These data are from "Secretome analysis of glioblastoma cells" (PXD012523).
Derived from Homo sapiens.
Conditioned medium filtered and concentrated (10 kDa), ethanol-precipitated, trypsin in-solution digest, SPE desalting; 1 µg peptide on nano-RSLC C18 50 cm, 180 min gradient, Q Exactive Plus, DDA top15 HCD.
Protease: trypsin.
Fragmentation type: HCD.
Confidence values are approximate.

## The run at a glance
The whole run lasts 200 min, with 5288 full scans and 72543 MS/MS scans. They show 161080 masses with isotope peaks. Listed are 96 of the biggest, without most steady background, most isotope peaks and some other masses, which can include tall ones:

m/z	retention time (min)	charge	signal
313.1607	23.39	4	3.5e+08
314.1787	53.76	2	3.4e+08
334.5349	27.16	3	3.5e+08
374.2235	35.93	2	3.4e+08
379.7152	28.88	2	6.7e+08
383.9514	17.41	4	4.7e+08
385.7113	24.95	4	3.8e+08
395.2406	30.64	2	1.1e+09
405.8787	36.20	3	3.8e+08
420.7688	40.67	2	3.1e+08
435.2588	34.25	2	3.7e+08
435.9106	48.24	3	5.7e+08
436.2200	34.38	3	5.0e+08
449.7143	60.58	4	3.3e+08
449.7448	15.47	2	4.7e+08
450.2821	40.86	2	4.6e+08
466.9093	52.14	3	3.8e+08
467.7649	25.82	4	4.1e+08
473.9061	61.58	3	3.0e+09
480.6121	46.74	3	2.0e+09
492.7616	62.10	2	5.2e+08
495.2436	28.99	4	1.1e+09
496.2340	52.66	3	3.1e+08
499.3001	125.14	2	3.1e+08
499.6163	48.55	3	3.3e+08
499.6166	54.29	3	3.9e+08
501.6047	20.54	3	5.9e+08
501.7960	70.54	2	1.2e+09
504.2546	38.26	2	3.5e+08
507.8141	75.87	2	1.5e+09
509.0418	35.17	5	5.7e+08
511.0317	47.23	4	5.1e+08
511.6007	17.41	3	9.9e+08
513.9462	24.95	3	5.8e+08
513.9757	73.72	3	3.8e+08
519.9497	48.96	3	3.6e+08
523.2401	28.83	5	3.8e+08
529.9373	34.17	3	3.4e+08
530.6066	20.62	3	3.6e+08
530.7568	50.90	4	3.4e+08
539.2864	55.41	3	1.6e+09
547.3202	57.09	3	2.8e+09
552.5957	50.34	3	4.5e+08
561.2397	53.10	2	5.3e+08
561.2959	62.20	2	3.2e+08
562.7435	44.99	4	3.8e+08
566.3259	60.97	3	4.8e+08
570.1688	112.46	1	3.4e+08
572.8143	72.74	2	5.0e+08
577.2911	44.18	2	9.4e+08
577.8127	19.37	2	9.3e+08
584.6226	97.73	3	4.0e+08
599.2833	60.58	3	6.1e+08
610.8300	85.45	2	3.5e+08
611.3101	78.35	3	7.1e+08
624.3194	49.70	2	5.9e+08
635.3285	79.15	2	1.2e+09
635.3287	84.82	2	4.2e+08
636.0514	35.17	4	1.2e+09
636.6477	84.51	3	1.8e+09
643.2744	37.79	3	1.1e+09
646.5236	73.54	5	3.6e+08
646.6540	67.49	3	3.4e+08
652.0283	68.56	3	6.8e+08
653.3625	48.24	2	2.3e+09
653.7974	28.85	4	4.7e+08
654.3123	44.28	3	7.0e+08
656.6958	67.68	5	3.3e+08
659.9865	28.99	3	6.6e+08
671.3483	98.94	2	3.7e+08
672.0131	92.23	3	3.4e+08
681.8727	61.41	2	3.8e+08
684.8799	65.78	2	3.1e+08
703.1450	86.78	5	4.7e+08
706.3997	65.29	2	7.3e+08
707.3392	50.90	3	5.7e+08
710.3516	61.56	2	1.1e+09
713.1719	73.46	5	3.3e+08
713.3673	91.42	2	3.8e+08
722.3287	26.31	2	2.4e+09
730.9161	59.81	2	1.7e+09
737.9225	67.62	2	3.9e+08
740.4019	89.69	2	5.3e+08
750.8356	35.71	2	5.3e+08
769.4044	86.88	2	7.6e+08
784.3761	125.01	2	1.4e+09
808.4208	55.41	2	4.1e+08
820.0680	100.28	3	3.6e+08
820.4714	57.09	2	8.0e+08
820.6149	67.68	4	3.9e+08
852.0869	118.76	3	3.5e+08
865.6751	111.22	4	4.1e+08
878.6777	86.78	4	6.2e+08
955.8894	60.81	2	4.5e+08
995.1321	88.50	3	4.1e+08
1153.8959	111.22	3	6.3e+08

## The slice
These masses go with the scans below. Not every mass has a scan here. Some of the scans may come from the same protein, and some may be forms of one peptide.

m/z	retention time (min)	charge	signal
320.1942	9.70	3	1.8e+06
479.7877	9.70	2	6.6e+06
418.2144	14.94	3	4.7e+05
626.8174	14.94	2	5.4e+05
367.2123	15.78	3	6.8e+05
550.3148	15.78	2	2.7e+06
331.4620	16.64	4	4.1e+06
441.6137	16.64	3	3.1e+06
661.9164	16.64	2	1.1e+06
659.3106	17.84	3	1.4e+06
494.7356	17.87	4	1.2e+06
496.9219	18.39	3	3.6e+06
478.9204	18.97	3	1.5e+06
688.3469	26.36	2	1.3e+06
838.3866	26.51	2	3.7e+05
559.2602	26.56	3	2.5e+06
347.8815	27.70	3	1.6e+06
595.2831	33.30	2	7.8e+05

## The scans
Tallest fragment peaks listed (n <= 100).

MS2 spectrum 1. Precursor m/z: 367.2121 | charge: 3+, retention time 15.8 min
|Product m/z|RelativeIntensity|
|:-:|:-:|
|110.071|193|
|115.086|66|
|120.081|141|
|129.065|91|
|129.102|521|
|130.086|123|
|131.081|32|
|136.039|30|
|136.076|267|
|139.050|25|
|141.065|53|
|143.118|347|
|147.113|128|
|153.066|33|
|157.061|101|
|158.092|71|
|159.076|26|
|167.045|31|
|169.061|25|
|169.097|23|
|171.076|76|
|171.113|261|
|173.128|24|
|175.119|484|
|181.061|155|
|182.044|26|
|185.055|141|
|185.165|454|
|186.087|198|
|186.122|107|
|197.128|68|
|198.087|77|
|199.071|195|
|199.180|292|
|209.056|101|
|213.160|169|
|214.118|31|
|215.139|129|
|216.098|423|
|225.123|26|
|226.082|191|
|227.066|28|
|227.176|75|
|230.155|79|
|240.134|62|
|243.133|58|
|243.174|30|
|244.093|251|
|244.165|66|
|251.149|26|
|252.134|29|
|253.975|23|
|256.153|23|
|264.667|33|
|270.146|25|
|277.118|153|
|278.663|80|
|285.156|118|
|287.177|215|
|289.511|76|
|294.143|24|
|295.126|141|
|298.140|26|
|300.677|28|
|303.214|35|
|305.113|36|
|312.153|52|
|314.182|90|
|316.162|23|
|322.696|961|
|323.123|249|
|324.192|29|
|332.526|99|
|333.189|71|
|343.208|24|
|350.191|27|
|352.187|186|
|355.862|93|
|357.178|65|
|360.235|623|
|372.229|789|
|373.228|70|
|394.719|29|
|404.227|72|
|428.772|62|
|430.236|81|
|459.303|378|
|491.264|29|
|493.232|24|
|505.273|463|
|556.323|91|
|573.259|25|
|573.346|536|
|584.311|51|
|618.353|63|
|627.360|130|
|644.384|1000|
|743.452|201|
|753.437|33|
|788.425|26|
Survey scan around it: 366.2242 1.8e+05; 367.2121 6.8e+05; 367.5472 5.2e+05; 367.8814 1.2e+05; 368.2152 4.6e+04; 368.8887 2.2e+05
Proposed peptide: NEIVANVGKR (very high, 99%)
Source protein: Leucine-rich repeat flightless-interacting protein 1 (LRRFIP1, Q32MZ4)
Annotation: y(6) at 644.384; y(6)²⁺ at 322.696; y(7)²⁺ at 372.229; y(3) at 360.235; y(5) at 573.346; y(1) at 175.119; internal-IV-CO at 185.165; a(2) at 216.098; y(4) at 459.303; internal-VA-CO at 143.118; internal-VA at 171.113; b(2) at 244.093; y(5)²⁺ at 287.177; y(7) at 743.452; internal-AN at 186.087; b(2)-H2O at 226.082; internal-IV at 213.160; y(6)-NH3 at 627.360; internal-EI-CO at 215.139; internal-VAN at 285.156; internal-GK at 186.122; y(5)-NH3 at 556.323; y(6)-NH3²⁺ at 314.182; y(5)-NH3²⁺ at 278.663; y(4)²⁺ at 230.155; y(1)-NH3 at 158.092; b(3) at 357.178; y(8)²⁺ at 428.772; internal-EI at 243.133; y(2) at 303.214; internal-NV at 214.118; b(2)-NH3 at 227.066; internal-EI-H2O at 225.123; y(3)-NH3 at 343.208

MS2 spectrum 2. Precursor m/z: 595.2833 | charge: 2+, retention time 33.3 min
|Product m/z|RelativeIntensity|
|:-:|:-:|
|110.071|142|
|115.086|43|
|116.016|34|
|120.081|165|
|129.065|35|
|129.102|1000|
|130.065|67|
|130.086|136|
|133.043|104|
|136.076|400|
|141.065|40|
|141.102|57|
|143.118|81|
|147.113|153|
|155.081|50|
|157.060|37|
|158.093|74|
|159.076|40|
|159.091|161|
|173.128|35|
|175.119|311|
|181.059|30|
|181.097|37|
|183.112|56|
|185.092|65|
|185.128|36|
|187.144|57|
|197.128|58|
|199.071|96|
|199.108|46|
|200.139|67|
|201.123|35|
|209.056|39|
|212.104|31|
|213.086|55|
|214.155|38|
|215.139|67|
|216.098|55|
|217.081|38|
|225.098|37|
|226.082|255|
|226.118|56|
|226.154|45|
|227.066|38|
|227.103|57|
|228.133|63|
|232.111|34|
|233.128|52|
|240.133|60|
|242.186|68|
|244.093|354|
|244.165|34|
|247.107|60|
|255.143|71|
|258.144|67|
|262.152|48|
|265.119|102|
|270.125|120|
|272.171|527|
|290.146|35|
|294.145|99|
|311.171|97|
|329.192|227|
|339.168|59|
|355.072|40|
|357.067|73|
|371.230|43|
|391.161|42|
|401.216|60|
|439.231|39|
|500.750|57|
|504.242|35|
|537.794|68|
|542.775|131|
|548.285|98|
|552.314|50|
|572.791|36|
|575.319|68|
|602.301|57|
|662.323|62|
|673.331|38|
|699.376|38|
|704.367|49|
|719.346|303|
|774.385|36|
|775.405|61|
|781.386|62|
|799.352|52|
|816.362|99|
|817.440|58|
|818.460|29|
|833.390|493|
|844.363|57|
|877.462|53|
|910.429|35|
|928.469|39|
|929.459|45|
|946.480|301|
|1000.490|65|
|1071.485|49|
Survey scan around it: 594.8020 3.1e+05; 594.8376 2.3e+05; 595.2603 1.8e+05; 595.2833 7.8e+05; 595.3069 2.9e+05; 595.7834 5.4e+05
Proposed peptide: ENINGNFEPR (very high, 99%)
Source protein: Isoform 3 of Autotaxin (ENPP2, Q13822-3)
Annotation: y(2) at 272.171; y(7) at 833.390; b(2) at 244.093; y(1) at 175.119; y(6) at 719.346; y(8) at 946.480; b(2)-H2O at 226.082; imm(F) at 120.081; y(7)-NH3 at 816.362; y(4) at 548.285; y(1)-NH3 at 158.093; y(2)-NH3 at 255.143; y(5) at 662.323; y(3) at 401.216; b(3)-H2O at 339.168; a(2) at 216.098; y(8)-NH3 at 929.459; internal-NFE at 391.161; y(8)-H2O at 928.469; b(2)-NH3 at 227.066

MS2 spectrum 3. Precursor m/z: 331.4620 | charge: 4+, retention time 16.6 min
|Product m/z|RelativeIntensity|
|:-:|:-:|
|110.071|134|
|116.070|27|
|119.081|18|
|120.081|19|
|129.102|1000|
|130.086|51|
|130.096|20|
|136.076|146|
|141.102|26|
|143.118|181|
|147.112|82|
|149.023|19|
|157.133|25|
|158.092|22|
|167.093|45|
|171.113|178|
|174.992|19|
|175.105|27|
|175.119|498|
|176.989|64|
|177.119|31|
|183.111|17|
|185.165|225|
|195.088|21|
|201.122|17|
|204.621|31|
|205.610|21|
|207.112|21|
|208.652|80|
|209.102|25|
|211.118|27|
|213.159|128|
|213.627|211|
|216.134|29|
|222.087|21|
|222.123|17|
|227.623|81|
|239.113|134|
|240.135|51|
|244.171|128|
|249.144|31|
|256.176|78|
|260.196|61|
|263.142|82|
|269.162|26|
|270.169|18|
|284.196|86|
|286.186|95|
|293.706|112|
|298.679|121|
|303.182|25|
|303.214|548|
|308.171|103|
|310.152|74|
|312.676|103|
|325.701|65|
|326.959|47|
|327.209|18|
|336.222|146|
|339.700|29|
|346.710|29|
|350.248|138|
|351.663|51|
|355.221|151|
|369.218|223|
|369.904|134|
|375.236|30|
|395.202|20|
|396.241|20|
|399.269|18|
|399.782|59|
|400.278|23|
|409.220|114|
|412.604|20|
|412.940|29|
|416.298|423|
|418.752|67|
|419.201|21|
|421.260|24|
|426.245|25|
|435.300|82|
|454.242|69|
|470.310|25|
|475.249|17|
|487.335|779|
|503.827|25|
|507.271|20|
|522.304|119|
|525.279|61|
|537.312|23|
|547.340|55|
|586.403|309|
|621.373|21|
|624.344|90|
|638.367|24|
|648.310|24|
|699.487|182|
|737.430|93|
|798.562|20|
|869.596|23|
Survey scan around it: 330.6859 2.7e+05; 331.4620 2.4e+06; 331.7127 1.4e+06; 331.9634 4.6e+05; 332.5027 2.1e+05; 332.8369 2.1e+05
Proposed peptide: SKTHAVLVALKR (very high, 99%)
Source protein: Proteasome subunit alpha type-1 (PSMA1, P25786)
Annotation: y(4) at 487.335; y(2) at 303.214; y(1) at 175.119; y(3) at 416.298; y(5) at 586.403; internal-VL-CO at 185.165; b(7)²⁺ at 369.218; y(6) at 699.487; internal-AV-CO at 143.118; internal-AV at 171.113; y(9)³⁺ at 336.222; y(6)²⁺ at 350.248; y(10)³⁺ at 369.904; imm(H) at 110.071; internal-TH at 239.113; y(4)²⁺ at 244.171; internal-VL at 213.159; internal-THAV at 409.220; y(5)²⁺ at 293.706; b(6)²⁺ at 312.676; internal-HAV at 308.171; y(2)-NH3 at 286.186; b(7) at 737.430; b(6) at 624.344; internal-AVL at 284.196; y(8)²⁺ at 435.300; b(5)²⁺ at 263.142; b(4)²⁺ at 227.623; y(3)²⁺ at 208.652; internal-THA at 310.152; b(4) at 454.242; b(8)²⁺ at 418.752; b(5) at 525.279; y(7)²⁺ at 399.782; p-H2O⁴⁺ at 326.959; b(2) at 216.134; y(11)³⁺ isotope at 412.940; internal-TH-CO at 211.118; internal-HA at 209.102; b(9)³⁺ at 303.182; y(4)-NH3 at 470.310; a(4) at 426.245; y(9)²⁺ at 503.827; y(8) at 869.596; y(1)-NH3 at 158.092; y(7) at 798.562; y(11)³⁺ at 412.604; b(5)-H2O at 507.271; y(3)-NH3 at 399.269; p-NH3⁴⁺ at 327.209

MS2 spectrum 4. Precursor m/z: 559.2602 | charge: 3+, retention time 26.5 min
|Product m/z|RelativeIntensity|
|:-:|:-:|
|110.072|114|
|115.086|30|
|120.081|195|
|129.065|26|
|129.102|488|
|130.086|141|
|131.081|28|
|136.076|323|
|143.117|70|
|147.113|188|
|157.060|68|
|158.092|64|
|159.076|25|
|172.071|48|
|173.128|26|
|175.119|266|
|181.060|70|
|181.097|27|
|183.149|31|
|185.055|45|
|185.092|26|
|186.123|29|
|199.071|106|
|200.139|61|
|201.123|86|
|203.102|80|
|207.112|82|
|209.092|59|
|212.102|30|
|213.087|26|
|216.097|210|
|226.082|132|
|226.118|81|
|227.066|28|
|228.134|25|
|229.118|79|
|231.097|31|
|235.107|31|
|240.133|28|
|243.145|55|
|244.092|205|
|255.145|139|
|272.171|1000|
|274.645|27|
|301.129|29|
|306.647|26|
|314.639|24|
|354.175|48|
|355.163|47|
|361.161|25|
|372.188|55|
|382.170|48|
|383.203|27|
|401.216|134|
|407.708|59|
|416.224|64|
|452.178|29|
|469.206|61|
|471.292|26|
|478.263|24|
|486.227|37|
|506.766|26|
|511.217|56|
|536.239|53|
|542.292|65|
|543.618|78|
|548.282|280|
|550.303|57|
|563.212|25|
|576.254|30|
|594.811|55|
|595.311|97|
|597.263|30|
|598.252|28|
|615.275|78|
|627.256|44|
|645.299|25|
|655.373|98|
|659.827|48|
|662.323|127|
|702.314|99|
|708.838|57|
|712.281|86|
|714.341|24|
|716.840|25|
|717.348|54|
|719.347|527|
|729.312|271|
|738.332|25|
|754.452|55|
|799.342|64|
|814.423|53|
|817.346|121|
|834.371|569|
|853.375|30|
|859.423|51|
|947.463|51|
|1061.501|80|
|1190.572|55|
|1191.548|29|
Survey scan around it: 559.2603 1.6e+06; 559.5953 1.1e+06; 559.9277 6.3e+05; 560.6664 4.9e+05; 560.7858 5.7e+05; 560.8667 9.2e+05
Compared with scan 2, this peptide measures about 486.21 Da heavier. The peaks in common include scan 2's y(1), y(2), y(3), y(4), y(5) and y(6).
Proposed peptide: NENKENIN(deam)GNFEPR (very high, 99%)
Source protein: Isoform 3 of Autotaxin (ENPP2, Q13822-3)
Annotation: y(2) at 272.171; y(7) at 834.371; y(6) at 719.347; y(4) at 548.282; b(6) at 729.312; y(1) at 175.119; a(2) at 216.097; b(2) at 244.092; imm(F) at 120.081; y(2)-NH3 at 255.145; y(3) at 401.216; b(2)-H2O at 226.082; y(5) at 662.323; y(7)-NH3 at 817.346; y(6)-NH3 at 702.314; internal-IN(deam)-CO at 201.123; b(6)-NH3 at 712.281; y(9) at 1061.501; internal-IN(deam) at 229.118; b(5) at 615.275; y(1)-NH3 at 158.092; internal-NI-CO at 200.139; b(4)-NH3 at 469.206; internal-NK at 243.145; internal-ENK at 372.188; y(8) at 947.463; y(11)²⁺ at 659.827; internal-GN at 172.071; internal-ENK-H2O at 354.175; b(4) at 486.227; b(4)-NH3²⁺ at 235.107; b(5)-H2O at 597.263; b(2)-NH3 at 227.066; b(5)-NH3 at 598.252; y(3)-H2O at 383.203; y(4)²⁺ at 274.645; internal-NI at 228.134; y(12)²⁺ at 716.840; y(5)-NH3 at 645.299

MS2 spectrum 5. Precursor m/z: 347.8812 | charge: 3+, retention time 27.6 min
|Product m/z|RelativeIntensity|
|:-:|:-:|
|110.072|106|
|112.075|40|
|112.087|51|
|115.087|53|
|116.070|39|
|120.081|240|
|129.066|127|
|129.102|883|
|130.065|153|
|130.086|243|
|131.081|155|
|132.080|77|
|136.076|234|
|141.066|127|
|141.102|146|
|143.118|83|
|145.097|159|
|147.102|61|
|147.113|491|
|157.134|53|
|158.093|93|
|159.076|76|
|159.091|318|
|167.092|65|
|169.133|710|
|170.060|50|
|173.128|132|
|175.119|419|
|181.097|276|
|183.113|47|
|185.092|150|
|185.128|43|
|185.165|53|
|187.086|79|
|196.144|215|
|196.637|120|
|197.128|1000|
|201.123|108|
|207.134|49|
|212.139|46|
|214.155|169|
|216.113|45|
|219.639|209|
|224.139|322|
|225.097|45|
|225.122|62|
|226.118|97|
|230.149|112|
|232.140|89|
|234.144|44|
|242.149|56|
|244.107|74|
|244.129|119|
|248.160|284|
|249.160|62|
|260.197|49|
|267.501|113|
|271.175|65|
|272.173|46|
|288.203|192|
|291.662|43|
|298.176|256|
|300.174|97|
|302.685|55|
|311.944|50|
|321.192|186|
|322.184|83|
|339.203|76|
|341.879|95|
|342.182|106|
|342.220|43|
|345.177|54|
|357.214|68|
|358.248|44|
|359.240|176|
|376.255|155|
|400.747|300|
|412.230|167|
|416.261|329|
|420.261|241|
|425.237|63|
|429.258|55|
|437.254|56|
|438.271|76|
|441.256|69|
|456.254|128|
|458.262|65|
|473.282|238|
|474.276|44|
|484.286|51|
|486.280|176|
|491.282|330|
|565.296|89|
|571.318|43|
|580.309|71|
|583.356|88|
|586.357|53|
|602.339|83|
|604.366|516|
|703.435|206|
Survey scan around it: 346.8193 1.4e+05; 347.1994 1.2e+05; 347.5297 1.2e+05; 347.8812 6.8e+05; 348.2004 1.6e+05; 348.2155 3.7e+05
Proposed peptide: QLPVLDKTK (very high, 99%)
Source protein: Microtubule-associated protein 1 light chain 3 beta 2 (MAP1LC3B2, A6NCE7) (or a close relative)
Annotation: y(1)-H2O at 129.102; y(5) at 604.366; y(1) at 147.113; y(4) at 491.282; b(2)-H2O at 224.139; y(7)²⁺ at 400.747; y(2) at 248.160; y(1)-NH3 at 130.086; b(4)-H2O at 420.261; y(6) at 703.435; b(3)-H2O at 321.192; a(2) at 214.155; y(3) at 376.255; y(7)³⁺ at 267.501; y(2)-H2O at 230.149; p-H2O³⁺ at 341.879; b(4) at 438.271; b(3) at 339.203; internal-LDK at 357.214; internal-LDKT at 458.262; internal-PVLD at 425.237; b(2)-NH3 at 225.122; b(2) at 242.149; y(5)²⁺ at 302.685; internal-DKT at 345.177; y(5)-H2O at 586.357; y(3)-H2O at 358.248; y(2)-NH3²⁺ at 116.070
Likely also present: ANRVWGALR, 3+, precursor 348.20. Ions: y(1) at 175.119; y(2) at 288.203; y(3) at 359.240; y(4) at 416.261; b(4) at 441.256; y(5) at 602.339

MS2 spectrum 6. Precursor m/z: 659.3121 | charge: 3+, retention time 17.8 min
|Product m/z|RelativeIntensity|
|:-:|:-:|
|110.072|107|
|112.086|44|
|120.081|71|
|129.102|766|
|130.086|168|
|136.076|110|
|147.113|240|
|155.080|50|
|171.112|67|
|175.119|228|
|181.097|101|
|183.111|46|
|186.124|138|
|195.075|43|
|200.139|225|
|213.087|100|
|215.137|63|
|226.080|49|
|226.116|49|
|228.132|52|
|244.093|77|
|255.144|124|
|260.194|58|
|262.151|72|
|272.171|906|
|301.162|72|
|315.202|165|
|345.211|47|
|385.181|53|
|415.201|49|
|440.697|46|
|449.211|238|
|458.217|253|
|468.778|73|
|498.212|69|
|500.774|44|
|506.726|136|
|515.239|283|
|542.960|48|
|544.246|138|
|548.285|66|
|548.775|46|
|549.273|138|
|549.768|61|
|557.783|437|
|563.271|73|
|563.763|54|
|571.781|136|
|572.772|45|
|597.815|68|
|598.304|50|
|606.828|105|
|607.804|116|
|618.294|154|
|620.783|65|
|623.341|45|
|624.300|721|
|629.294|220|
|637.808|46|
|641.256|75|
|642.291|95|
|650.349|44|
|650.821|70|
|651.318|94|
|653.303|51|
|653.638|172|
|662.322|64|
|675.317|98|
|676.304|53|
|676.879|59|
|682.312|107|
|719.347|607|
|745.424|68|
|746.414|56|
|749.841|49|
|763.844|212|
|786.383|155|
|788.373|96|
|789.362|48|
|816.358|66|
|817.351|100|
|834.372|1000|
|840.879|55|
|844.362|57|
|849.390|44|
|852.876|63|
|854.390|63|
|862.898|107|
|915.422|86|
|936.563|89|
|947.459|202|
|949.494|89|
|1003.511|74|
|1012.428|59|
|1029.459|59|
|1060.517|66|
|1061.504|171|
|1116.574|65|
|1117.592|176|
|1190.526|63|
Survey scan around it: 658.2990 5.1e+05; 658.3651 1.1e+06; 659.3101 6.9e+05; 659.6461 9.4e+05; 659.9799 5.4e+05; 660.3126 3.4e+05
Against scan 4, the neutral mass is about 300.16 Da heavier. Recurring here: that scan's y(1), y(2), y(4), y(5), y(6), y(7), y(8) and y(9). Moved by the same mass: that scan's b(2) to 544.246 (b(5) here), b(4) to 786.383 (b(7) here), b(5) to 915.422 (b(8) here), b(6) to 1029.459 (b(9) here).
Proposed peptide: GSRNENKENIN(deam)GNFEPR (very high, 99%)
Source protein: Isoform 3 of Autotaxin (ENPP2, Q13822-3)
Annotation: y(7) at 834.372; y(2) at 272.171; y(6) at 719.347; b(9)²⁺ at 515.239; b(8)²⁺ at 458.217; b(8)-H2O²⁺ at 449.211; y(1) at 175.119; internal-NI-CO at 200.139; b(11)²⁺ at 629.294; y(8) at 947.459; p-NH3³⁺ at 653.638; y(9) at 1061.504; b(7) at 786.383; b(5) at 544.246; b(10)²⁺ at 571.781; b(9)-NH3²⁺ at 506.726; y(2)-NH3 at 255.144; y(7)-NH3 at 817.351; y(11)-H2O²⁺ isotope at 651.318; b(8) at 915.422; internal-NE at 244.093; b(6)-NH3 at 641.256; b(10)-NH3²⁺ at 563.271; b(3) at 301.162; imm(F) at 120.081; y(11)-H2O²⁺ at 650.821; y(7)-H2O at 816.358; y(4) at 548.285; b(11)-NH3²⁺ at 620.783; y(5) at 662.322; b(15)²⁺ at 852.876; b(9) at 1029.459; b(15)-NH3²⁺ at 844.362; b(7)-NH3²⁺ at 385.181; internal-NI at 228.132; p-H2O³⁺ at 653.303; b(4) at 415.201; internal-NE-H2O at 226.080; imm(R-NH3) at 112.086

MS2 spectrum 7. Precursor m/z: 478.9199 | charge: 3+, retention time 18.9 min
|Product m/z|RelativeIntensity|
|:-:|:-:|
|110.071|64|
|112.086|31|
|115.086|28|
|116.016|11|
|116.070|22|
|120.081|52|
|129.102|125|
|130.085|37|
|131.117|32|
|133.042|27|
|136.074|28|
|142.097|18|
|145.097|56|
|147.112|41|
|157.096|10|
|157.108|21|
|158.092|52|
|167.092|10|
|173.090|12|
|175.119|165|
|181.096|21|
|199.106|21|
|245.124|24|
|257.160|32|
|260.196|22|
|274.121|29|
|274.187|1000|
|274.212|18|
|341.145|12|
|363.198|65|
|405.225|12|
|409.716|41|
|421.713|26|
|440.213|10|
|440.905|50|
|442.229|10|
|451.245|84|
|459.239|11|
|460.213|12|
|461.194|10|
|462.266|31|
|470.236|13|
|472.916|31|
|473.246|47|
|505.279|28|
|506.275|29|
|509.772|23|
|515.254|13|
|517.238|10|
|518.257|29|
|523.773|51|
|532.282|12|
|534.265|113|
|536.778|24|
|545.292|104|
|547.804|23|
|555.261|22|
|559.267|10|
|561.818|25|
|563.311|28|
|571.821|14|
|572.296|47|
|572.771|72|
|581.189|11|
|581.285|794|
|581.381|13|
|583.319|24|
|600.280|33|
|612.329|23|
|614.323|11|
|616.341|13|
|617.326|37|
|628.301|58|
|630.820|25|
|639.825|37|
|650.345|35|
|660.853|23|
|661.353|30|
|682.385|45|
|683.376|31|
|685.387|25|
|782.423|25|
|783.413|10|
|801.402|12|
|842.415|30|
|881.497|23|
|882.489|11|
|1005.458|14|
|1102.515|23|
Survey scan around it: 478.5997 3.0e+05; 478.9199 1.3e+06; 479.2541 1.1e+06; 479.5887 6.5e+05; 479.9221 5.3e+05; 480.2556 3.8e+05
Proposed peptide: RTFEQRVEDVR (very high, 99%)
Source protein: Microtubule-associated protein 1 light chain 3 beta 2 (MAP1LC3B2, A6NCE7) (or a close relative)
Annotation: y(2) at 274.187; b(9)²⁺ at 581.285; y(1) at 175.119; b(4) at 534.265; y(7)²⁺ at 451.245; b(9)-NH3²⁺ at 572.771; imm(F) at 120.081; y(1)-NH3 at 158.092; b(8)²⁺ at 523.773; p-NH3³⁺ at 473.246; b(6)²⁺ at 409.716; y(10)²⁺ at 639.825; y(5) at 617.326; y(2)-NH3 at 257.160; p-H2O³⁺ at 472.916; imm(R-NH3) at 112.086; a(4) at 506.275; y(4) at 518.257; b(10)²⁺ at 630.820; y(1)-H2O at 157.108; b(8)-NH3²⁺ at 515.254; b(3) at 405.225; b(6)-NH3 at 801.402; b(4)-NH3 at 517.238

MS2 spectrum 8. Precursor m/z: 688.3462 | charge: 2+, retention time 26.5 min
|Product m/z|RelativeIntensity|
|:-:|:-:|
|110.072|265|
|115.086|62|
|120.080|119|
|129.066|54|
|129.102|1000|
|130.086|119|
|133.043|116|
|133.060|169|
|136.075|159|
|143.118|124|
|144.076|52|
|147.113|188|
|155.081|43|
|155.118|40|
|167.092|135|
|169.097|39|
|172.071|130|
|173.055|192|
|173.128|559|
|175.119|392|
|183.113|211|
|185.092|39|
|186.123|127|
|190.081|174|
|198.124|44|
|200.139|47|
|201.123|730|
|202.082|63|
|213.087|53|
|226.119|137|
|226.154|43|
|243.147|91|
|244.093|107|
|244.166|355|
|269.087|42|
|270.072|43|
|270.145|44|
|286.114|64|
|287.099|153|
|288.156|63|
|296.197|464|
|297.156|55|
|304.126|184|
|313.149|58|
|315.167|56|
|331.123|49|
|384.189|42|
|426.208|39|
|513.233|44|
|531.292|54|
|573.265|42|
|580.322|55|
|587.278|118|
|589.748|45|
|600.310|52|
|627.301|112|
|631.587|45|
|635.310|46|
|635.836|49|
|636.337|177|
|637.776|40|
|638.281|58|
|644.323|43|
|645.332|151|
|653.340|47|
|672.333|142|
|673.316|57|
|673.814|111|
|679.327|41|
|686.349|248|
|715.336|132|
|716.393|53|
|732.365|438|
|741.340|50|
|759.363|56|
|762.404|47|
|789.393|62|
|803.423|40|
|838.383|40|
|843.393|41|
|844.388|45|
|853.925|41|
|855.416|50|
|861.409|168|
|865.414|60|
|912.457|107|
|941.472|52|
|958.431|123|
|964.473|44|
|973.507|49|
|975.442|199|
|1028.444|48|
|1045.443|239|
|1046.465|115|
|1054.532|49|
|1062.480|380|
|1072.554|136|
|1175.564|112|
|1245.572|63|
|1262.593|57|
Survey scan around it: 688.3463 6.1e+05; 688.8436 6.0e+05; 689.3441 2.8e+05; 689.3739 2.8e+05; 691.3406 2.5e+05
Proposed peptide: ISLSNESNKVNGN (very high, 99%)
Source protein: Glycogen phosphorylase, liver form (PYGL, P06737)
Annotation: b(2) at 201.123; a(2) at 173.128; b(3)-H2O at 296.197; y(7) at 732.365; y(10) at 1062.480; y(10)-NH3 at 1045.443; b(2)-H2O at 183.113; y(9) at 975.442; y(2)-NH3 at 173.055; y(3) at 304.126; y(2) at 190.081; y(1) at 133.060; y(8) at 861.409; y(3)-NH3 at 287.099; y(6) at 645.332; b(10) at 1072.554; y(7)-NH3 at 715.336; y(2)-H2O at 172.071; y(9)-NH3 at 958.431; y(11) at 1175.564; b(6)-NH3 at 627.301; internal-NE at 244.093; internal-NK at 243.147; y(3)-H2O at 286.114; y(12)-NH3 at 1245.572; internal-SLS at 288.156; internal-SN at 202.082; y(12) at 1262.593; internal-LSN at 315.167; internal-LSN-H2O at 297.156; y(5) at 531.292; b(10)-H2O at 1054.532; internal-SNE at 331.123; b(9) at 973.507; y(8)-NH3 at 844.388; internal-SLS-H2O at 270.145; b(6) at 644.323; p-H2O²⁺ at 679.327; y(8)-H2O at 843.393

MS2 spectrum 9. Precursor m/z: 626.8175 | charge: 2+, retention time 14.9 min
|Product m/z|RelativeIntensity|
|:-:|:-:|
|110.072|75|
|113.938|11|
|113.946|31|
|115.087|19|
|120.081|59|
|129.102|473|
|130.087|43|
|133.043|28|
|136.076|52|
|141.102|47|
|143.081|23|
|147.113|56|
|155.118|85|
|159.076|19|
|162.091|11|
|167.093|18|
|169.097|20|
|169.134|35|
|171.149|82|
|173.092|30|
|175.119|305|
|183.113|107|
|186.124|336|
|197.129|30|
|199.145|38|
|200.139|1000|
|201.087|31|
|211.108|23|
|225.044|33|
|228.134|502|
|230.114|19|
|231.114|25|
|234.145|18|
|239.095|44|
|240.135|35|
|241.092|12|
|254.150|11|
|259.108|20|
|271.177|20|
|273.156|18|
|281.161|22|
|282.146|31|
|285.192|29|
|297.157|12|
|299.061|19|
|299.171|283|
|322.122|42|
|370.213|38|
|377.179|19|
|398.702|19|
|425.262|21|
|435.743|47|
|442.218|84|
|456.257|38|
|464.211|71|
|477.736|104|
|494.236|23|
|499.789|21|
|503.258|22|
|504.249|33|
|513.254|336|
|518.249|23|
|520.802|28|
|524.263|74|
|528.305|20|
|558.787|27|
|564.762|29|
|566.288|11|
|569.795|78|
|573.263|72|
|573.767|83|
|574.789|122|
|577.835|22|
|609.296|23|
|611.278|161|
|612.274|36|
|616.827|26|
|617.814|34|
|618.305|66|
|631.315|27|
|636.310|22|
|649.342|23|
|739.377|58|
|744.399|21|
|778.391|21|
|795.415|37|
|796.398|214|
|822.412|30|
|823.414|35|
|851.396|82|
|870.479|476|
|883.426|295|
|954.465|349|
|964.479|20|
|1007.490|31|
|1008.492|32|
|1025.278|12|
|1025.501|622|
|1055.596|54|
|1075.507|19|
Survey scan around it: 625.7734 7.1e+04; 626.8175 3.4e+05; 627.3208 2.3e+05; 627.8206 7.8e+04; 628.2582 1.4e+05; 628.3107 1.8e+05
Proposed peptide: NIAASGKFSSDR (very high, 99%)
Source protein: Glycogen phosphorylase, liver form (PYGL, P06737)
Annotation: a(2) at 200.139; y(10) at 1025.501; b(2) at 228.134; y(9) at 954.465; internal-GK at 186.124; y(10)²⁺ at 513.254; y(1) at 175.119; y(8) at 883.426; b(3) at 299.171; y(7) at 796.398; y(5) at 611.278; y(9)²⁺ at 477.736; y(8)²⁺ at 442.218; y(11)²⁺ at 569.795; y(4) at 464.211; p-NH3²⁺ at 618.305; imm(F) at 120.081; y(6) at 739.377; b(4) at 370.213; p-H2O²⁺ at 617.814; y(10)-H2O²⁺ at 504.249; y(10)-H2O isotope at 1008.492; b(3)-NH3 at 282.146; y(10)-H2O at 1007.490; internal-AA at 143.081; b(2)-NH3 at 211.108; b(3)-H2O at 281.161; y(7)-H2O at 778.391; a(3) at 271.177; internal-AA-CO at 115.087; y(3) at 377.179; y(7)²⁺ at 398.702; internal-AS at 159.076; internal-AAS at 230.114; internal-SGK at 273.156

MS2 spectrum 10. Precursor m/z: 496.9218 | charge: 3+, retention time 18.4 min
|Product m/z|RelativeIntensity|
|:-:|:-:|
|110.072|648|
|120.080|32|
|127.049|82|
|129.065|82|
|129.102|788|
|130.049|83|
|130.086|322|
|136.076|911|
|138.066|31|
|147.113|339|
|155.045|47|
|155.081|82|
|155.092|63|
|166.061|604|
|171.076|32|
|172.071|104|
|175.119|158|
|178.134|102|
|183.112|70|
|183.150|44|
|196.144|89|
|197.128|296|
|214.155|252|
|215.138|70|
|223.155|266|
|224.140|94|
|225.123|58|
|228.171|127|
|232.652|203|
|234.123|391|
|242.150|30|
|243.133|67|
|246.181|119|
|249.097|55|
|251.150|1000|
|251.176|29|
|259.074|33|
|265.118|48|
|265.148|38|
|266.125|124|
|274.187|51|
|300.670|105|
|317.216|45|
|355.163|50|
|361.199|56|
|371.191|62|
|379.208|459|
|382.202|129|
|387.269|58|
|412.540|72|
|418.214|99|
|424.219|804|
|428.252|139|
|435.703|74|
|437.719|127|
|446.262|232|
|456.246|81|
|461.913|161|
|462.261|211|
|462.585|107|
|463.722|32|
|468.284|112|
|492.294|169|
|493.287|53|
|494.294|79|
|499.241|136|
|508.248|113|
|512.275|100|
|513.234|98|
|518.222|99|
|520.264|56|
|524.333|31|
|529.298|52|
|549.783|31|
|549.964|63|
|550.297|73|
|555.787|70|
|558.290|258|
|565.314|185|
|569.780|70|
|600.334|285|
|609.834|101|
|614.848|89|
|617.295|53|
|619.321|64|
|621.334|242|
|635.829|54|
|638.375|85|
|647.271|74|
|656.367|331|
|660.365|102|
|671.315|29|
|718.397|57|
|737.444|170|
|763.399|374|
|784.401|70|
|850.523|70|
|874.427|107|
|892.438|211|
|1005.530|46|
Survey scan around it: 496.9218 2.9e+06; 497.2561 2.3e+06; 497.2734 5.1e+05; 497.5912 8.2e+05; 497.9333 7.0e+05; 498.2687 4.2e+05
Proposed peptide: IHQIEYAM(cam)EAVK (moderate, 75%); else anything else (very low, 25%)
Source protein: Proteasome subunit alpha type-1 (PSMA1, P25786), if the peptide is right
Annotation: b(2) at 251.150; imm(Y) at 136.076; y(1)-H2O at 129.102; imm(H) at 110.072; b(3) at 379.208; y(1) at 147.113; y(1)-NH3 at 130.086; a(2) at 223.155; b(5) at 621.334; y(4) at 446.262; b(4) at 492.294; y(4)-H2O at 428.252; y(8)²⁺ at 499.241; y(2)-H2O at 228.171; y(2) at 246.181; internal-HQIE at 508.248; b(6) at 784.401; internal-QIE at 371.191; b(3)-H2O at 361.199; y(5)-NH3 at 617.295; y(3) at 317.216

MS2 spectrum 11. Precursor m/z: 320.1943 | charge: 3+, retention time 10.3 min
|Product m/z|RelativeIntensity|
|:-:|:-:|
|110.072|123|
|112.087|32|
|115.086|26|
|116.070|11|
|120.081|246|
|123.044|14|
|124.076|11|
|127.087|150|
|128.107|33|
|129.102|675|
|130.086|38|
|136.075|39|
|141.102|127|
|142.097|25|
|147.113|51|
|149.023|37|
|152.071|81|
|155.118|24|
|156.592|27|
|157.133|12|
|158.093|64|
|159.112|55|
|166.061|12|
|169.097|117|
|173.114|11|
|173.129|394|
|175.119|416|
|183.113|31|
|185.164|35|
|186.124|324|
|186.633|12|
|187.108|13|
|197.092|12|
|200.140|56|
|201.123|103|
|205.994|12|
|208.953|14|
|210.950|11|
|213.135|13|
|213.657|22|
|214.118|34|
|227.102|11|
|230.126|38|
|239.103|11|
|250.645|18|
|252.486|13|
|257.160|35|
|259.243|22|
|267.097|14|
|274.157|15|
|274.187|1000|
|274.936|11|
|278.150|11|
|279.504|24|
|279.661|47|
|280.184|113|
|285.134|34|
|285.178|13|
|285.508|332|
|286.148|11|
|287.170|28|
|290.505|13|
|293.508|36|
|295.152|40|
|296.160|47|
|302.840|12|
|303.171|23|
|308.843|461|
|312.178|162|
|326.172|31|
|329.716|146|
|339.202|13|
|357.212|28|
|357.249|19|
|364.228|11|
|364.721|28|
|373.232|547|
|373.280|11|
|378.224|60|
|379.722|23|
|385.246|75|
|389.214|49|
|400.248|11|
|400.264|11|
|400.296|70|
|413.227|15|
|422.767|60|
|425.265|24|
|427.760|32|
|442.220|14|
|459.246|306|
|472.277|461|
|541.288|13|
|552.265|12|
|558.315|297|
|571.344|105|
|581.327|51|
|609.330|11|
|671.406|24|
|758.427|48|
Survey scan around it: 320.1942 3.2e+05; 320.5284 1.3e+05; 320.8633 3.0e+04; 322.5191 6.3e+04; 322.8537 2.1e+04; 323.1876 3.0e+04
Proposed peptide: AKSIVFHR selected as M+1 (very high, 98%)
Source protein: GTP-binding nuclear protein Ran (RAN, P62826)
Annotation: y(1) at 175.119; y(3) at 459.246; y(4) at 558.315; imm(F) at 120.081; y(2) at 312.178; imm(H) at 110.072; y(1)-NH3 at 158.093; b(2) at 200.140; y(6) at 758.427; y(4)²⁺ at 279.661; y(2)-NH3 at 295.152; y(3)²⁺ at 230.126; imm(R-NH3) at 112.087; b(2)-NH3 at 183.113; b(3) at 287.170; y(2)²⁺ at 156.592; y(5) at 671.406; y(6)²⁺ at 379.722; y(3)-NH3 at 442.220; y(4)-NH3 at 541.288

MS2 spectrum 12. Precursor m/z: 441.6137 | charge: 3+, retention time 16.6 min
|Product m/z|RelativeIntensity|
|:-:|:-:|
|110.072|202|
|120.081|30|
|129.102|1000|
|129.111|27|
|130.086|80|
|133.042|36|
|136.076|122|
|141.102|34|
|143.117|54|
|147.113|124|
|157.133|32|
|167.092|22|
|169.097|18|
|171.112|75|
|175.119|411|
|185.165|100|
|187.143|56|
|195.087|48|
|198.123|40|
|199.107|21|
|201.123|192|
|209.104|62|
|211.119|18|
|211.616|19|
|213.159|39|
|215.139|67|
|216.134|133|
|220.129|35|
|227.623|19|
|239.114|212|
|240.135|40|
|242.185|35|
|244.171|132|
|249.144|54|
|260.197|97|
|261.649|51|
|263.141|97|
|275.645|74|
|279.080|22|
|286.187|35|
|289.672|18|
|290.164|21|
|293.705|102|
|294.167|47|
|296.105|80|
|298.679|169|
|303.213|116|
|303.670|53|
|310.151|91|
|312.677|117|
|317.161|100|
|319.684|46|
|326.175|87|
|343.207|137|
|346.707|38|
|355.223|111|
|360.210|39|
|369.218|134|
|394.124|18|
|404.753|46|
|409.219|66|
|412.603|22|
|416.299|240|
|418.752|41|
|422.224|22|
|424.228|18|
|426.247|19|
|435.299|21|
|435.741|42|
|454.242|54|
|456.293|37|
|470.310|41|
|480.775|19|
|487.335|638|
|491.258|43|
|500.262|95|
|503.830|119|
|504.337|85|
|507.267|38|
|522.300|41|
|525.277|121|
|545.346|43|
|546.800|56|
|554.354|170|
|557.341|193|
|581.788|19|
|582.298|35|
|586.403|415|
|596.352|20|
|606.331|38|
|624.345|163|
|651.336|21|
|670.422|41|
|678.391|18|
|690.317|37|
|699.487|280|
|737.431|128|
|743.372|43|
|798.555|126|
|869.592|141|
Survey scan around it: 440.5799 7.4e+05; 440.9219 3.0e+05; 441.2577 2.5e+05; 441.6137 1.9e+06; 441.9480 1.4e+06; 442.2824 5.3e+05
The same neutral mass as scan 3, in a different charge state and at about the same time. Recurring here: that scan's y(5), y(5)²⁺, y(6), y(7), y(8), y(8)²⁺, y(9)²⁺ and y(11)³⁺.
Proposed peptide: SKTHAVLVALKR (very high, 99%)
Source protein: Proteasome subunit alpha type-1 (PSMA1, P25786)
Annotation: y(4) at 487.335; y(5) at 586.403; y(1) at 175.119; y(6) at 699.487; y(3) at 416.299; internal-TH at 239.114; imm(H) at 110.072; y(10)²⁺ at 554.354; b(6) at 624.345; y(8) at 869.592; b(7)²⁺ at 369.218; b(2) at 216.134; y(4)²⁺ at 244.171; b(7) at 737.431; y(7) at 798.555; b(5) at 525.277; y(9)²⁺ at 503.830; b(6)²⁺ at 312.677; y(2) at 303.213; y(5)²⁺ at 293.705; internal-VL-CO at 185.165; b(5)²⁺ at 263.141; internal-THA at 310.151; internal-AV at 171.112; internal-THAV at 409.219; internal-HA at 209.104; b(4) at 454.242; internal-AV-CO at 143.117; b(6)-H2O²⁺ at 303.670; y(10)-H2O²⁺ at 545.346; y(4)-NH3 at 470.310; b(8)²⁺ at 418.752; b(2)-H2O at 198.123; b(7)-H2O²⁺ at 360.210; internal-VL at 213.159; b(6)-H2O at 606.331; b(5)-H2O at 507.267; internal-LK at 242.185; y(2)-NH3 at 286.187; y(11)³⁺ at 412.603; b(2)-NH3 at 199.107; y(8)²⁺ at 435.299; a(6) at 596.352; b(4)²⁺ at 227.623; a(4) at 426.247; internal-TH-CO at 211.119

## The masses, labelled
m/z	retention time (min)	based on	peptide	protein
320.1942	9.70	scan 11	AKSIVFHR selected as M+1	RAN
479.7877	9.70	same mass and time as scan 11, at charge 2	AKSIVFHR selected as M+1	RAN
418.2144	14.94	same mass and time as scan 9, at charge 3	NIAASGKFSSDR	PYGL
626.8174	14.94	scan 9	NIAASGKFSSDR	PYGL
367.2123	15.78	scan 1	NEIVANVGKR	LRRFIP1
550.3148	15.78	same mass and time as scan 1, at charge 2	NEIVANVGKR	LRRFIP1
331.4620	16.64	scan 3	SKTHAVLVALKR	PSMA1
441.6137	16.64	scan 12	SKTHAVLVALKR	PSMA1
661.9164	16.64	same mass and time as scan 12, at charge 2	SKTHAVLVALKR	PSMA1
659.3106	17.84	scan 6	GSRNENKENIN(deam)GNFEPR	ENPP2
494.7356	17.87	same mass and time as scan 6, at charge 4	GSRNENKENIN(deam)GNFEPR	ENPP2
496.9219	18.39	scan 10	IHQIEYAM(cam)EAVK (uncertain)	PSMA1, if the peptide is right
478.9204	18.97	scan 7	RTFEQRVEDVR	MAP1LC3B2 (or a close relative)
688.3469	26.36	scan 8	ISLSNESNKVNGN	PYGL
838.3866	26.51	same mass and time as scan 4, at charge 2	NENKENIN(deam)GNFEPR	ENPP2
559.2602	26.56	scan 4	NENKENIN(deam)GNFEPR	ENPP2
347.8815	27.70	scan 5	QLPVLDKTK	MAP1LC3B2 (or a close relative)
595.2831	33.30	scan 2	ENINGNFEPR	ENPP2

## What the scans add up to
- Scans 2, 4 and 6: 3 peptides of Isoform 3 of Autotaxin (ENPP2, Q13822-3). These scans cover residues 601-617 of its 888 residues.
- Scans 5 and 7: 2 peptides of Microtubule-associated protein 1 light chain 3 beta 2 (MAP1LC3B2, A6NCE7). These scans cover residues 11-21 and 43-51 of its 125 residues. Each could also come from a close relative.
- Scans 8 and 9: 2 peptides of Glycogen phosphorylase, liver form (PYGL, P06737). These scans cover residues 805-816 and 835-847 of its 847 residues.